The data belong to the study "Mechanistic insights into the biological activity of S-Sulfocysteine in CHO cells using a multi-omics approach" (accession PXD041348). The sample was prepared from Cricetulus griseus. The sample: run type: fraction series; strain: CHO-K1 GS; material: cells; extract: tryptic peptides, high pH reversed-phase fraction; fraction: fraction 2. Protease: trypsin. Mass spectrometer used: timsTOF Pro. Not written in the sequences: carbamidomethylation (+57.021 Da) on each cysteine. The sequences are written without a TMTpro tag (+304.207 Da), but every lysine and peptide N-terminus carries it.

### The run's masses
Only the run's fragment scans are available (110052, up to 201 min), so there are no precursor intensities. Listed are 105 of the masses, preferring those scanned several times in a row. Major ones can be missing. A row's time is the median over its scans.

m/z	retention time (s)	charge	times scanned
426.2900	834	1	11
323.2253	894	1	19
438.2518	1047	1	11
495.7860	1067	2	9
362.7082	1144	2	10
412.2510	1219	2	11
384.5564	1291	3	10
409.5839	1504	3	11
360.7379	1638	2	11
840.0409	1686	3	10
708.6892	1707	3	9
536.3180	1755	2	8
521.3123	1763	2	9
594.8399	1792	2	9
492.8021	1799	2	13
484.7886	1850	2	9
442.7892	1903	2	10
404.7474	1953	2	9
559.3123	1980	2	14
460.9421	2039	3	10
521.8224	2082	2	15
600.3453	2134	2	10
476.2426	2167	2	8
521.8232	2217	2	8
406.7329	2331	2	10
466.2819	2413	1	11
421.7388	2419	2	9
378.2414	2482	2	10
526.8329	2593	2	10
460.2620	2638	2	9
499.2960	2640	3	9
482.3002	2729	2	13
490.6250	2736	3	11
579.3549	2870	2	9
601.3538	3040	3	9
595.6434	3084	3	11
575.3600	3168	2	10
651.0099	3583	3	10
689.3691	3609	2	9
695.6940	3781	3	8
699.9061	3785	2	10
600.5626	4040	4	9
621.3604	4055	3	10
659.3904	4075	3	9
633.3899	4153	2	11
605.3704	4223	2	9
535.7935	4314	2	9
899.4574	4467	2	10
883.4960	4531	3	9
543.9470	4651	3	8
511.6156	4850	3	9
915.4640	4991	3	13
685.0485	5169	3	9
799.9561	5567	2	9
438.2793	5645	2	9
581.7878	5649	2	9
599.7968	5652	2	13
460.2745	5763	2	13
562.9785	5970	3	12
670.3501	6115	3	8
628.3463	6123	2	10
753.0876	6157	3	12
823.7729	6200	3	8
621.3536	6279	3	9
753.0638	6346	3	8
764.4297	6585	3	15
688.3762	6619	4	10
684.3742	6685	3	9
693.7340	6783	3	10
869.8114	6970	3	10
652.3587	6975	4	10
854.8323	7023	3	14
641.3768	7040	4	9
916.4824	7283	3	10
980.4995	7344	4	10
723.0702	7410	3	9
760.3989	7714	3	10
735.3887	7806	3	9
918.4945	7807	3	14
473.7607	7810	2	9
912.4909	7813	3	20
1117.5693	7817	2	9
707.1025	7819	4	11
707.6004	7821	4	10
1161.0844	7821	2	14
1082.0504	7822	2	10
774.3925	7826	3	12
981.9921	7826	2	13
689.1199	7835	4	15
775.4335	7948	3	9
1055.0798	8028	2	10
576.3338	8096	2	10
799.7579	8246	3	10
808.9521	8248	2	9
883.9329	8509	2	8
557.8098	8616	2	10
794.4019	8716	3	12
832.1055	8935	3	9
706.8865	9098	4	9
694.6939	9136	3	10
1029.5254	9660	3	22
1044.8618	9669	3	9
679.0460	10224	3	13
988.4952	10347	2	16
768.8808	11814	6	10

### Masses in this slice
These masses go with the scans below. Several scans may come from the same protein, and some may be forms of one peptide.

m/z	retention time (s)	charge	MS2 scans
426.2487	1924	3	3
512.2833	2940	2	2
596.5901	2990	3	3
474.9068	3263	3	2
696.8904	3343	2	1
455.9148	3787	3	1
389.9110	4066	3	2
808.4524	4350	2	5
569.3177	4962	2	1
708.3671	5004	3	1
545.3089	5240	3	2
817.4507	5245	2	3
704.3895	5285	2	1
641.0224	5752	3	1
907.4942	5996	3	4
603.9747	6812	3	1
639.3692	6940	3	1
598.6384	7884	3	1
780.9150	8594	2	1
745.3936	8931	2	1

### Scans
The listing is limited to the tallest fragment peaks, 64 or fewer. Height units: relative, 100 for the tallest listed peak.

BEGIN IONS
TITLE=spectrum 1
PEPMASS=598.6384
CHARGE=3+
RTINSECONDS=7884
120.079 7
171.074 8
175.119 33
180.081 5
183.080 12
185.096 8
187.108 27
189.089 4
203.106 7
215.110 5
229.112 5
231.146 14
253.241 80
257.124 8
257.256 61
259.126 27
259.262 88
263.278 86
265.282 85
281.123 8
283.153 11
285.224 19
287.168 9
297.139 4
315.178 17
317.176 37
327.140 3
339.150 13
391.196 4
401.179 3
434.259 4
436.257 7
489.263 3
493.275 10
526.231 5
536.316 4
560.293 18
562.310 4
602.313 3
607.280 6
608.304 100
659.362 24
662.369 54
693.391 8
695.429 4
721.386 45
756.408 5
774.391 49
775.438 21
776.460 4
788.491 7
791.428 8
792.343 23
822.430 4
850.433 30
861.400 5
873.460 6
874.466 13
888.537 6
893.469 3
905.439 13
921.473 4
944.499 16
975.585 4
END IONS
Annotation: {"175.119": "y1", "436.257": "b1", "489.263": "y3", "493.275": "b2", "560.293": "y4", "608.304": "b3", "659.362": "y5", "693.391": "a4", "721.386": "b4", "774.391": "y6", "850.433": "b5", "873.460": "y7", "893.469": "a6", "921.473": "b6", "944.499": "y8"}
Matches:
  MGDLEAVDVAQWR: highly likely
From: ADP-ribosylhydrolase ARH1 (Adprh, A0A3L7HTA8)
Looks chimeric with: EIDLLLGQTDDTR, charge 3, m/z 598.32; its peaks: y3 391.196, b3 662.369, b5 888.537, y8 905.439

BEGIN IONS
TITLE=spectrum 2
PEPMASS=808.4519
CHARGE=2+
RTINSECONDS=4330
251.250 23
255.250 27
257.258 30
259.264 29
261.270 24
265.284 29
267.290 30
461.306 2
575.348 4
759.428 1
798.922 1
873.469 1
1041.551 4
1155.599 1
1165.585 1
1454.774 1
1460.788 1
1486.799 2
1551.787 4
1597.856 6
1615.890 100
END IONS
Annotation: {"461.306": "b2", "575.348": "b3", "759.428": "b5", "873.469": "b6", "1041.551": "y6", "1155.599": "y7", "1165.585": "b8", "1615.890": "prec"}
Matches:
  GVNPSNYEK: highly likely
From: ADP-ribosylhydrolase ARH1 (Adprh, A0A3L7HTA8)

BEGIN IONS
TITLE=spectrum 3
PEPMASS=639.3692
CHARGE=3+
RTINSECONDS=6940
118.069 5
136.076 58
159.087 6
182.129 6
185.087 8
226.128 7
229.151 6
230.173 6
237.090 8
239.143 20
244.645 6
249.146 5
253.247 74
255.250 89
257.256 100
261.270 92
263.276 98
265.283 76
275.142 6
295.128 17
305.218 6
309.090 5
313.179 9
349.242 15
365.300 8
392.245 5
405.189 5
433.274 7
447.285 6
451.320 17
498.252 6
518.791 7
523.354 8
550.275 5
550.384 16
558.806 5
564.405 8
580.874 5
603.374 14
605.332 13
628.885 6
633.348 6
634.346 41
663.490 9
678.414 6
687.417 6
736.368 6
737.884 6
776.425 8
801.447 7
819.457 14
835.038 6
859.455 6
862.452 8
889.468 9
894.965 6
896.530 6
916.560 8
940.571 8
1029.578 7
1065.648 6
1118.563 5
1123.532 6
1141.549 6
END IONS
Annotation: {"136.076": "immonium Y", "392.245": "b1", "451.320": "y1", "550.384": "y2", "634.346": "b3", "862.452": "b5", "1123.532": "b7-NH3"}
Matches:
  SNQVEYDLIVK: highly likely
From: Protocadherin Fat 1 isoform X1 (Fat1, A0A9J7F397)

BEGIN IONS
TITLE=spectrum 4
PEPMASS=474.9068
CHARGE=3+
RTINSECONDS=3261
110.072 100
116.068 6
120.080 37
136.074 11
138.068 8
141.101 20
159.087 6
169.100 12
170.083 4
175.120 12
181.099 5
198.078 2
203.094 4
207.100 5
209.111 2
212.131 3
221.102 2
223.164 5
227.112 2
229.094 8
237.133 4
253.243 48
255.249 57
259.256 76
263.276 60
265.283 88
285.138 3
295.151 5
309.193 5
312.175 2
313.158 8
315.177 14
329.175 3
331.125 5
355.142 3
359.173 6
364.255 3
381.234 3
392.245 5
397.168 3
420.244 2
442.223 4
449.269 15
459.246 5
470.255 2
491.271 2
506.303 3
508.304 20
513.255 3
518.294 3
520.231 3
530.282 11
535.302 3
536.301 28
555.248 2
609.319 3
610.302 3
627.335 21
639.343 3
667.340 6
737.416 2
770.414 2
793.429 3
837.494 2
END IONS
Annotation: {"110.072": "immonium H", "120.080": "immonium F", "175.120": "y1", "295.151": "y2-NH3", "312.175": "y2", "364.255": "a1", "392.245": "b1", "442.223": "y3-NH3", "449.269": "b2", "459.246": "y3", "508.304": "a3", "513.255": "y4-NH3", "518.294": "b3-H2O", "530.282": "y4", "536.301": "b3", "610.302": "y5-NH3", "627.335": "y5", "639.343": "a4", "667.340": "b4"}
Matches:
  SGSMEPAFHR: almost certain
From: Signal peptidase complex catalytic subunit SEC11 (H671_3g8646, A0A061IBG6)

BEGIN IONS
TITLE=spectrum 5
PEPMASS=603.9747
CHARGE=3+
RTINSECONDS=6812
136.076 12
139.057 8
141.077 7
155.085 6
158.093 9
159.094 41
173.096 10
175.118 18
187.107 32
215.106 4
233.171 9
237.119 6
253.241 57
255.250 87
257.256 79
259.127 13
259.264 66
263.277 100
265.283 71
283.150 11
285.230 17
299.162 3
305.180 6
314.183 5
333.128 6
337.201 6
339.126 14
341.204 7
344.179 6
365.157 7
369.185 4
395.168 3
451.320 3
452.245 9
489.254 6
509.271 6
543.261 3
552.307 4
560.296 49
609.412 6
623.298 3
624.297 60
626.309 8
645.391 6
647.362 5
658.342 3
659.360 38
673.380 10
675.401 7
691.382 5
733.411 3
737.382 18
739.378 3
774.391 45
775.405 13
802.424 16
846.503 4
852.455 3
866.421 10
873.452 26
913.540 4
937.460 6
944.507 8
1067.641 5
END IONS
Against scan 1, the neutral mass is about 16.01 Da heavier. The peaks in common include scan 1's y1, y3, y4, y5, y6, y7 and y8. Shifted by that mass: that scan's b2 to 509.271, b4 to 737.382.
Annotation: {"158.093": "y1-NH3", "159.094": "immonium W", "175.118": "y1", "452.245": "b1", "489.254": "y3", "509.271": "b2", "543.261": "y4-NH3", "560.296": "y4", "624.297": "b3", "659.360": "y5", "673.380": "b4-CH4SO", "737.382": "b4", "774.391": "y6", "802.424": "b5-CH4SO", "866.421": "b5", "873.452": "y7", "937.460": "b6", "944.507": "y8"}
Matches:
  M[Oxidation]GDLEAVDVAQWR: almost certain
From: ADP-ribosylhydrolase ARH1 (Adprh, A0A3L7HTA8)

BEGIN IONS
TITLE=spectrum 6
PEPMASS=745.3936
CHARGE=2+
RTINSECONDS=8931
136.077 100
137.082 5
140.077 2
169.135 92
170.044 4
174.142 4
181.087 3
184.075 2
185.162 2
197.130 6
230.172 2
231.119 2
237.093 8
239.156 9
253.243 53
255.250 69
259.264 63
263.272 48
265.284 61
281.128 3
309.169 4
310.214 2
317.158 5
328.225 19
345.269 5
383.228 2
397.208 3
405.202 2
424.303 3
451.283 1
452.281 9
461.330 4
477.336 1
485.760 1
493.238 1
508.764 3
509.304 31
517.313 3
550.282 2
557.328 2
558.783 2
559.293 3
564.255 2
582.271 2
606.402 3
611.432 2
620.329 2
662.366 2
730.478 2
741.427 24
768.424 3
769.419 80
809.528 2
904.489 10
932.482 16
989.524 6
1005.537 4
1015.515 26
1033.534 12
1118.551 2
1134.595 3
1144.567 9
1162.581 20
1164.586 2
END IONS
Annotation: {"136.077": "immonium Y", "137.082": "immonium Y isotope", "310.214": "y3-H2O", "328.225": "y3", "452.281": "b1", "509.304": "b2", "741.427": "a4", "769.419": "b4", "904.489": "a5", "932.482": "b5", "1005.537": "a6", "1015.515": "b6-H2O", "1033.534": "b6", "1144.567": "b7-H2O", "1162.581": "b7"}
Matches:
  FGPYYTEPVI: almost certain
From: Proteasome subunit beta (Psmb3, A0A3L7HBQ0)

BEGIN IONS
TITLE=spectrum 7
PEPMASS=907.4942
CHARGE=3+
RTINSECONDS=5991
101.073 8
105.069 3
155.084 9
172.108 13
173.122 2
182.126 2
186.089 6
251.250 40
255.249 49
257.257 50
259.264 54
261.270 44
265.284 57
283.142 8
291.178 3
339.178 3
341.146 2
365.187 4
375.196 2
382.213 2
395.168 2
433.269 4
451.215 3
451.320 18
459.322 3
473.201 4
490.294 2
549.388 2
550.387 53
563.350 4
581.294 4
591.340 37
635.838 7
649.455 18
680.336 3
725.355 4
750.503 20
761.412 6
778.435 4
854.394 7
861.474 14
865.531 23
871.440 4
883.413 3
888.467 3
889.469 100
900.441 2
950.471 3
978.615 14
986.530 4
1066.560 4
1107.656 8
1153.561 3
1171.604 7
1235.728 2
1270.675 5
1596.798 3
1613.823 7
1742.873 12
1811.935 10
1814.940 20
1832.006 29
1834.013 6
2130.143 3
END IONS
Annotation: none
Matches: unassigned

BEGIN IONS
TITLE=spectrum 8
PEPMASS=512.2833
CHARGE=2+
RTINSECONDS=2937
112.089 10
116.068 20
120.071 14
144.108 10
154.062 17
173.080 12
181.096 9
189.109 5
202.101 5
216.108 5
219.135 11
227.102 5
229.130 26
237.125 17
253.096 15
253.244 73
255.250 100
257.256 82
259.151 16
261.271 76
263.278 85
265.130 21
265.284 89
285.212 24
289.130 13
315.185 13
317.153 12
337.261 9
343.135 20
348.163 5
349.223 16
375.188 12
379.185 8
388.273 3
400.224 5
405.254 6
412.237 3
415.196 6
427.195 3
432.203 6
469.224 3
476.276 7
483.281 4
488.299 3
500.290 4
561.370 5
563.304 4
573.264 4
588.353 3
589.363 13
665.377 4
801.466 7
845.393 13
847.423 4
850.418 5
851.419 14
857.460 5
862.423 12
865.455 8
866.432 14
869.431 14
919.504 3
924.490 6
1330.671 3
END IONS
Annotation: none
Matches: unassigned

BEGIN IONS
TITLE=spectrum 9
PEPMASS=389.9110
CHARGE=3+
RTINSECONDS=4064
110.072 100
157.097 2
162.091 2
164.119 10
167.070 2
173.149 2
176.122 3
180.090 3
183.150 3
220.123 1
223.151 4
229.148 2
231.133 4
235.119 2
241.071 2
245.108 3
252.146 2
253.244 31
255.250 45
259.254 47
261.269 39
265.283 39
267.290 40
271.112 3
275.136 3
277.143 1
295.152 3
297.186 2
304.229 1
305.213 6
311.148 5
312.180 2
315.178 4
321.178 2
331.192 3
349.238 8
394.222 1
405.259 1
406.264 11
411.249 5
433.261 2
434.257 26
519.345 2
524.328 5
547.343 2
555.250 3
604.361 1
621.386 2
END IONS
Annotation: {"110.072": "immonium H", "295.152": "y2-NH3", "305.213": "tag ion", "312.180": "y2", "394.222": "y3-NH3", "406.264": "a1", "411.249": "y3", "434.257": "b1", "519.345": "a2", "524.328": "y4", "547.343": "b2", "604.361": "y5-NH3", "621.386": "y5"}
Matches:
  EIPIVHR: highly likely
  ELPIVHR: less likely
The sequence fits with Ile and with Leu.
From: Signal peptidase complex catalytic subunit SEC11 (H671_3g8646, A0A061IBG6)

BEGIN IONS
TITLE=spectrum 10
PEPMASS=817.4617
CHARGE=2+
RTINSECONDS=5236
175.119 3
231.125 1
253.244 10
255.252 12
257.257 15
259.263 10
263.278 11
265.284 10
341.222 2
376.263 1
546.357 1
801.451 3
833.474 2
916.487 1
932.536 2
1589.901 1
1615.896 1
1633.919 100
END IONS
Annotation: {"175.119": "y1", "546.357": "b3", "801.451": "y7", "833.474": "b6", "916.487": "y8", "932.536": "b7", "1633.919": "prec"}
Matches:
  AGLATDVQTVAQR: highly likely
From: Proteasome subunit beta (Psmb3, A0A3L7HBQ0)

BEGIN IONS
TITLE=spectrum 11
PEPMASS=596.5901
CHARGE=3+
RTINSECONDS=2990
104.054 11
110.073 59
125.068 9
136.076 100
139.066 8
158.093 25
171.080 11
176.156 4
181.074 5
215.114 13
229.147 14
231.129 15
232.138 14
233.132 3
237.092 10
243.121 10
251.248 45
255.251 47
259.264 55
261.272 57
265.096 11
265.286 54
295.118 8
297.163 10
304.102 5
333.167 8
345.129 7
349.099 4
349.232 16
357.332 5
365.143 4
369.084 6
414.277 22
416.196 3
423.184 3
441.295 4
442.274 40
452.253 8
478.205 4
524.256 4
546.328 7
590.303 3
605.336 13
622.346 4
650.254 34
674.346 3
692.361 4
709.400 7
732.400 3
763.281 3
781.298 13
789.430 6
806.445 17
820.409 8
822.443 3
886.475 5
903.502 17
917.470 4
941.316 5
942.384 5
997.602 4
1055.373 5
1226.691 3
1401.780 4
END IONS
Annotation: {"104.054": "immonium M", "110.073": "immonium H", "136.076": "immonium Y", "158.093": "y1-NH3", "215.114": "y2-NH3", "232.138": "y2", "349.099": "internal CMG", "414.277": "a1", "442.274": "b1", "478.205": "y4", "605.336": "b2", "650.254": "y6", "763.281": "y7-H2O", "781.298": "y7", "941.316": "y8", "1055.373": "y9"}
Matches:
  HYQNCMGDMDGR: almost certain
From: ADP-ribosylhydrolase ARH1 (Adprh, A0A3L7HTA8)

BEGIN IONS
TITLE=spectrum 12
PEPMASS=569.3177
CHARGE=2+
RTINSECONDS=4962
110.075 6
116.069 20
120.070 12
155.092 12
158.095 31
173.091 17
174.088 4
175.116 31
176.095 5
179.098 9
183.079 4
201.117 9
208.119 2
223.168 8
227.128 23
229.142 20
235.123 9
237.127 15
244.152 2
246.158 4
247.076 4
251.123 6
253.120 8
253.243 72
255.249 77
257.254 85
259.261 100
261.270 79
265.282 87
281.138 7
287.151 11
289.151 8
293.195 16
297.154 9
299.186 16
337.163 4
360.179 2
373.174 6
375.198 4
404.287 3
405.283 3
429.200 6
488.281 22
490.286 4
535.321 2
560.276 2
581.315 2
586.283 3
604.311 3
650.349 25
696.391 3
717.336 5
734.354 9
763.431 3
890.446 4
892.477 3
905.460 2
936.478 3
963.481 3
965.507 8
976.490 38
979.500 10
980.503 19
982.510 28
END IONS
Annotation: {"158.095": "y1-NH3", "175.116": "y1", "246.158": "y2", "375.198": "y3", "404.287": "b1", "488.281": "y4", "535.321": "b2", "586.283": "y5-NH3", "650.349": "b3", "734.354": "y6", "763.431": "b4", "892.477": "b5"}
Matches:
  VMDLEAR: highly likely
From: NHL repeat-containing protein 2 (Nhlrc2, A0A8C2QI68)

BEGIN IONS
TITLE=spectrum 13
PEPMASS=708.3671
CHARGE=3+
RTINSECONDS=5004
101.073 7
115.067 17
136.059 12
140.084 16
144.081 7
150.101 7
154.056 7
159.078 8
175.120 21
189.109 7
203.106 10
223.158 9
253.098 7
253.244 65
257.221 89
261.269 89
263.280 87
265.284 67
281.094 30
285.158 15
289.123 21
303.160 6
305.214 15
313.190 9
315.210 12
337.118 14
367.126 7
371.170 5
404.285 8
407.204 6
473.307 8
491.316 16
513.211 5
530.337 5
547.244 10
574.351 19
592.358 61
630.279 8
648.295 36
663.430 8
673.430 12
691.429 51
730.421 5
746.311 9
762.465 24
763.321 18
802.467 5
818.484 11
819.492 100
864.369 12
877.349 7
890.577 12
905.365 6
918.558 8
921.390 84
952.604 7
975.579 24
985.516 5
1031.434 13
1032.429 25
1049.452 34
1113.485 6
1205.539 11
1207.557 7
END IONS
Annotation: {"159.078": "internal GT", "175.120": "y1", "285.158": "internal GVQ", "305.214": "tag ion", "404.285": "b1", "473.307": "b2-H2O", "491.316": "b2", "547.244": "y5", "574.351": "b3-H2O", "592.358": "b3", "630.279": "y6-H2O", "648.295": "y6", "673.430": "b4-H2O", "691.429": "b4", "762.465": "b5", "763.321": "y7", "819.492": "b6", "864.369": "y8", "918.558": "b7", "921.390": "y9", "975.579": "b8", "1031.434": "y10-H2O", "1032.429": "y10-NH3", "1049.452": "y10", "1205.539": "y12"}
Matches:
  VSTVAGVGVQGTDTEGGER: almost certain
From: NHL repeat-containing protein 2 (Nhlrc2, A0A8C2QI68)

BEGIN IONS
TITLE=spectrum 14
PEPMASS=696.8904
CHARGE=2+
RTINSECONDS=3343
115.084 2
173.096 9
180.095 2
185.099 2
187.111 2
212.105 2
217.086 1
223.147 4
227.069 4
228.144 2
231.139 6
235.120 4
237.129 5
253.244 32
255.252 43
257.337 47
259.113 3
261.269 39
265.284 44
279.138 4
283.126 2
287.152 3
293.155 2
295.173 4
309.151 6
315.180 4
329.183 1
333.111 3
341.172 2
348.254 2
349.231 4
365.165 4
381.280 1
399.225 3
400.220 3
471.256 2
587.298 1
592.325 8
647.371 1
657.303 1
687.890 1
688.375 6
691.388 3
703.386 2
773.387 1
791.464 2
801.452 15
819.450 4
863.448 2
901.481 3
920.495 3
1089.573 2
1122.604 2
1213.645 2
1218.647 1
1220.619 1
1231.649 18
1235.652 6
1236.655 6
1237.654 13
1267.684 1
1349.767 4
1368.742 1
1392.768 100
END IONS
Annotation: {"348.254": "a1", "592.325": "b3", "687.890": "prec-H2O++", "688.375": "prec-NH3++", "691.388": "b4", "801.452": "y7", "819.450": "b5", "920.495": "b6", "1218.647": "b9", "1392.768": "prec"}
Matches:
  ATDVQTVAQR: about even
From: Proteasome subunit beta (Psmb3, A0A3L7HBQ0), if the peptide is right

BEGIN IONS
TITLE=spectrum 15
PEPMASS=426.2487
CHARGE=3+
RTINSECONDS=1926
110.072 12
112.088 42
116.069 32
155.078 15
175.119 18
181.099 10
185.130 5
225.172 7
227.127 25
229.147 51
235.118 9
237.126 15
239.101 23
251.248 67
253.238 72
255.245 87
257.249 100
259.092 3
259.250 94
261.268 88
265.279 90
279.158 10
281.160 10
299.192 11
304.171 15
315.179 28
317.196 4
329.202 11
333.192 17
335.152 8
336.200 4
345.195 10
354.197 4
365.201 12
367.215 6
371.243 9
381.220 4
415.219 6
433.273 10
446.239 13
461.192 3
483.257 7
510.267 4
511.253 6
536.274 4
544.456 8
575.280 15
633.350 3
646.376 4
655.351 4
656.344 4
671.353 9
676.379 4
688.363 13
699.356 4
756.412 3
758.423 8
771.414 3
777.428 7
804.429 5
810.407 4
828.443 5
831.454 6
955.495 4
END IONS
Annotation: {"112.088": "immonium R-NH3", "175.119": "y1", "317.196": "y3", "433.273": "b1", "446.239": "y4", "575.280": "y5", "688.363": "y6"}
Matches:
  QRLEEAAR: highly likely
From: ADP-ribosylhydrolase ARH1 (Adprh, A0A3L7HTA8)

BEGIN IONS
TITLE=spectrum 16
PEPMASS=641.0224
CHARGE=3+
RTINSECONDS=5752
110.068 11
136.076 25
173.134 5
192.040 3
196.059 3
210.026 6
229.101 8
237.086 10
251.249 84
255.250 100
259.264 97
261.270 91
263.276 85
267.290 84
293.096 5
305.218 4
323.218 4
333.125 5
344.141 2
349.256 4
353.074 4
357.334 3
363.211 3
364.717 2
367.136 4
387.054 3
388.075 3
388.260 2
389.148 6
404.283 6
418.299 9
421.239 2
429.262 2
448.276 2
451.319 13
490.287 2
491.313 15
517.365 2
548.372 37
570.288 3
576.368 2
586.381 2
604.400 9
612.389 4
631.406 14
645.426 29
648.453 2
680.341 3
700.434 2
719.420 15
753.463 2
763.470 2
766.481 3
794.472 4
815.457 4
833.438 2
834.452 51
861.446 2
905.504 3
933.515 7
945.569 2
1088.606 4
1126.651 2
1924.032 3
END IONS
Annotation: {"323.218": "y3++", "404.283": "b1", "451.319": "y1", "491.313": "b2", "548.372": "y2", "586.381": "b3-H2O", "604.400": "b3", "645.426": "y3", "719.420": "b4", "834.452": "b5", "933.515": "b6"}
Matches:
  VSLDDVNDNPPK: almost certain
From: Protocadherin Fat 1 isoform X1 (Fat1, A0A9J7F397)

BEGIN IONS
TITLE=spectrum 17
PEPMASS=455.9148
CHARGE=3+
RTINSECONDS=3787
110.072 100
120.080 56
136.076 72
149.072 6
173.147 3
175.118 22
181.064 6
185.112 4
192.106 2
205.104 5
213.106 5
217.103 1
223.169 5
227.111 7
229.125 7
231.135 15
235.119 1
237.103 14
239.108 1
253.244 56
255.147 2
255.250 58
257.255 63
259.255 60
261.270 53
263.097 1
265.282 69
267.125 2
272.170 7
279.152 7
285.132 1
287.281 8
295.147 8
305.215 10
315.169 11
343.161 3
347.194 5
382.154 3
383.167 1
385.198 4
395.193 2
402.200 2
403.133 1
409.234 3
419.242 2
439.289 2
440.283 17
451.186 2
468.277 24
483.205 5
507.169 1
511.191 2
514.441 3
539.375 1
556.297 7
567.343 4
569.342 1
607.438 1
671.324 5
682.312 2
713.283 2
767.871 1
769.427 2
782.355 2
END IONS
Annotation: {"110.072": "immonium H", "120.080": "immonium F", "136.076": "immonium Y", "175.118": "y1", "255.147": "y2-NH3", "272.170": "y2", "305.215": "tag ion", "343.161": "internal VQD", "409.234": "y3", "440.283": "a1", "468.277": "b1", "556.297": "y4", "567.343": "b2", "671.324": "y5", "782.355": "y6-NH3"}
Matches:
  YVQDFHPR: almost certain
From: Protein SCO2 homolog, mitochondrial (LOC103162003, A0A9J7GS35)

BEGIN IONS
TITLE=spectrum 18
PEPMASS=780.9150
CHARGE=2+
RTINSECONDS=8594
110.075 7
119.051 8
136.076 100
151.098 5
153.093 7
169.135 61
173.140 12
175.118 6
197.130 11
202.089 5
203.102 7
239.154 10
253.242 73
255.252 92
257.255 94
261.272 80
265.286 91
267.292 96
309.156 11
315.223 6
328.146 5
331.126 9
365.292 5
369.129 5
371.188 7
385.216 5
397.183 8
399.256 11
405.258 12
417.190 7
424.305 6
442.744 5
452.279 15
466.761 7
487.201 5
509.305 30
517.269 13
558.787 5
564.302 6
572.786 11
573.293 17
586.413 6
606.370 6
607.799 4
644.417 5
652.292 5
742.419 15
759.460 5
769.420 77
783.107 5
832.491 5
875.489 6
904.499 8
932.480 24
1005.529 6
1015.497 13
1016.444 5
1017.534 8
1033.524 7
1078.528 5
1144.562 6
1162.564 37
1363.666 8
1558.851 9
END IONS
Relative to scan 6, this peptide measures about 71.04 Da heavier. Shared peaks include that scan's b1, b2, b4, b5, b6 and b7.
Annotation: {"136.076": "immonium Y", "328.146": "internal TEP", "399.256": "y4", "452.279": "b1", "509.305": "b2", "769.420": "b4", "932.480": "b5", "1005.529": "a6", "1015.497": "b6-H2O", "1033.524": "b6", "1144.562": "b7-H2O", "1162.564": "b7"}
Matches:
  FGPYYTEPVIA: almost certain
From: Proteasome subunit beta (Psmb3, A0A3L7HBQ0)

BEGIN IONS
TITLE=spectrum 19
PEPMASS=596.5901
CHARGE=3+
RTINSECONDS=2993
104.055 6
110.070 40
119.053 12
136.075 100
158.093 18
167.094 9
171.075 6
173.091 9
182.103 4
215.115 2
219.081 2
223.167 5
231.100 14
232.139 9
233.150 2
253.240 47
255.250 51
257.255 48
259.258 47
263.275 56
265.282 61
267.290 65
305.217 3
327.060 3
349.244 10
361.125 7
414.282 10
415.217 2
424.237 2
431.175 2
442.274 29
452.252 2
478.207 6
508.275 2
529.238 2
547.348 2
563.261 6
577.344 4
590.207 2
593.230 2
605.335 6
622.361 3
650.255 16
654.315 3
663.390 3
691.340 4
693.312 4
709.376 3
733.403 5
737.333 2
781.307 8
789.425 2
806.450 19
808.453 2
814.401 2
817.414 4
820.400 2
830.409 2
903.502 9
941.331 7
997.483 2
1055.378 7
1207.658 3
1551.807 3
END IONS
Same precursor as scan 11 and at about the same time. Shared peaks include that scan's b1, b2, y2, y4, y6, y7, y8 and y9.
Annotation: {"104.055": "immonium M", "110.070": "immonium H", "136.075": "immonium Y", "158.093": "y1-NH3", "215.115": "y2-NH3", "232.139": "y2", "305.217": "tag ion", "414.282": "a1", "415.217": "b4-H2O++", "442.274": "b1", "478.207": "y4", "577.344": "a2", "593.230": "y5", "605.335": "b2", "650.255": "y6", "733.403": "b3", "781.307": "y7", "830.409": "b4-NH3", "941.331": "y8", "1055.378": "y9"}
Matches:
  HYQNCMGDMDGR: almost certain
From: ADP-ribosylhydrolase ARH1 (Adprh, A0A3L7HTA8)

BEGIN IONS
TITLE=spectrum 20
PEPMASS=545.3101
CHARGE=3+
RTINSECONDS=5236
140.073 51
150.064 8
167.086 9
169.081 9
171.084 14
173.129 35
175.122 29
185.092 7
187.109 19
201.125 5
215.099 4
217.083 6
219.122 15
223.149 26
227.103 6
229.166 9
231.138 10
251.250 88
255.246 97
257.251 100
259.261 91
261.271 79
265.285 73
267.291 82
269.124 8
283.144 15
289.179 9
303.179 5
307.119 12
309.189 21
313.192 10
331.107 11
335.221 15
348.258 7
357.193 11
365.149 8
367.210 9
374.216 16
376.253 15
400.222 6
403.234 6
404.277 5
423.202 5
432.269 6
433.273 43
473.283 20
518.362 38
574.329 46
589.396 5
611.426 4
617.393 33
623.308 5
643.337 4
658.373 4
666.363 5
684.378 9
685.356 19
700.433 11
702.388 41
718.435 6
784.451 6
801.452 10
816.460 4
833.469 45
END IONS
The same neutral mass as scan 10, in a different charge state and at about the same time. Shared peaks include that scan's b6, y1 and y7.
Annotation: {"175.122": "y1", "303.179": "y2", "348.258": "a1", "357.193": "y3-NH3", "374.216": "y3", "376.253": "b1", "400.222": "internal QTVA", "433.273": "b2", "473.283": "y4", "518.362": "a3", "574.329": "y5", "589.396": "a4", "617.393": "b4", "684.378": "y6-H2O", "685.356": "y6-NH3", "700.433": "b5-H2O", "702.388": "y6", "718.435": "b5", "801.452": "y7", "833.469": "b6"}
Matches:
  AGLATDVQTVAQR: almost certain
From: Proteasome subunit beta (Psmb3, A0A3L7HBQ0)

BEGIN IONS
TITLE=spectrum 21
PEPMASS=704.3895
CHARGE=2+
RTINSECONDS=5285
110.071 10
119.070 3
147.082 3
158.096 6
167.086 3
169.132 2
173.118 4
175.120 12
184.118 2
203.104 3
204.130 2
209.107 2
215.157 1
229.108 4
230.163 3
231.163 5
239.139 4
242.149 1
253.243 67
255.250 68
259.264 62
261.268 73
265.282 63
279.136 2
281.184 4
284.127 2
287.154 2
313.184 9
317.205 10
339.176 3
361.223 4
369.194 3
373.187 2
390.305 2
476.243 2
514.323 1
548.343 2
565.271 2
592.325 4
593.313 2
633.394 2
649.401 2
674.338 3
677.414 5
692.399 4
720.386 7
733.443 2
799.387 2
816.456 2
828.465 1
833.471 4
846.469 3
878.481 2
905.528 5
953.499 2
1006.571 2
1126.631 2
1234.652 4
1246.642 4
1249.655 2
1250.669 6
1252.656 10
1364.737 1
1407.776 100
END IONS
Annotation: {"175.120": "y1", "361.223": "y3", "476.243": "y4", "592.325": "b3", "720.386": "b4", "816.456": "y7", "833.471": "b5", "1407.776": "prec"}
Matches:
  SAEQIVDSVR: highly likely
From: Protein SCO2 homolog, mitochondrial (LOC103162003, A0A9J7GS35)

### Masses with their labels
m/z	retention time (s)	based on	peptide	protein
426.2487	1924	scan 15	QRLEEAAR	Adprh
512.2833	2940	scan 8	unknown	-
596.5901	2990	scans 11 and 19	HYQNCMGDMDGR	Adprh
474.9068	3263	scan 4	SGSMEPAFHR	Signal peptidase complex catalytic subunit SEC11 (A0A061IBG6)
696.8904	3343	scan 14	ATDVQTVAQR (only a guess)	Psmb3, if the peptide is right
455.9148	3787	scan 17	YVQDFHPR	Protein SCO2 homolog, mitochondrial (A0A9J7GS35)
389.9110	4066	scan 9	EIPIVHR	Signal peptidase complex catalytic subunit SEC11 (A0A061IBG6)
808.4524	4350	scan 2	GVNPSNYEK	Adprh
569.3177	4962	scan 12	VMDLEAR	Nhlrc2
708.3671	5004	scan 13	VSTVAGVGVQGTDTEGGER	Nhlrc2
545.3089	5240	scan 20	AGLATDVQTVAQR	Psmb3
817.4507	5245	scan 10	AGLATDVQTVAQR	Psmb3
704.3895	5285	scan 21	SAEQIVDSVR	Protein SCO2 homolog, mitochondrial (A0A9J7GS35)
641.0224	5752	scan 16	VSLDDVNDNPPK	Fat1
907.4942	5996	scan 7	unknown	-
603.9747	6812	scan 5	M[Oxidation]GDLEAVDVAQWR	Adprh
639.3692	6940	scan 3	SNQVEYDLIVK	Fat1
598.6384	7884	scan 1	MGDLEAVDVAQWR	Adprh
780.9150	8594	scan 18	FGPYYTEPVIA	Psmb3
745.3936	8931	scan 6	FGPYYTEPVI	Psmb3

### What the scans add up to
- Scans 1, 2, 5, 11, 15 and 19: 4 peptides of ADP-ribosylhydrolase ARH1 (Adprh, A0A3L7HTA8). These scans cover residues 45-57, 91-102, 327-335 and 340-347 of its 362 residues.
- Scans 3 and 16: 2 peptides of Protocadherin Fat 1 isoform X1 (Fat1, A0A9J7F397). These scans cover residues 916-927 and 1629-1639 of its 4601 residues.
- Scans 4 and 9: 2 peptides of Signal peptidase complex catalytic subunit SEC11 (H671_3g8646, A0A061IBG6). These scans cover residues 54-63 and 91-97 of its 223 residues.
- Scans 6, 10, 18 and 20: 3 peptides of Proteasome subunit beta (Psmb3, A0A3L7HBQ0). These scans cover residues 54-66 and 100-110 of its 205 residues. Scan 14 may belong here too.
- Scans 12 and 13: 2 peptides of NHL repeat-containing protein 2 (Nhlrc2, A0A8C2QI68). These scans cover residues 311-329 and 557-563 of its 725 residues.
- Scans 17 and 21: 2 peptides of Protein SCO2 homolog, mitochondrial (LOC103162003, A0A9J7GS35). These scans cover residues 173-180 and 239-248 of its 259 residues.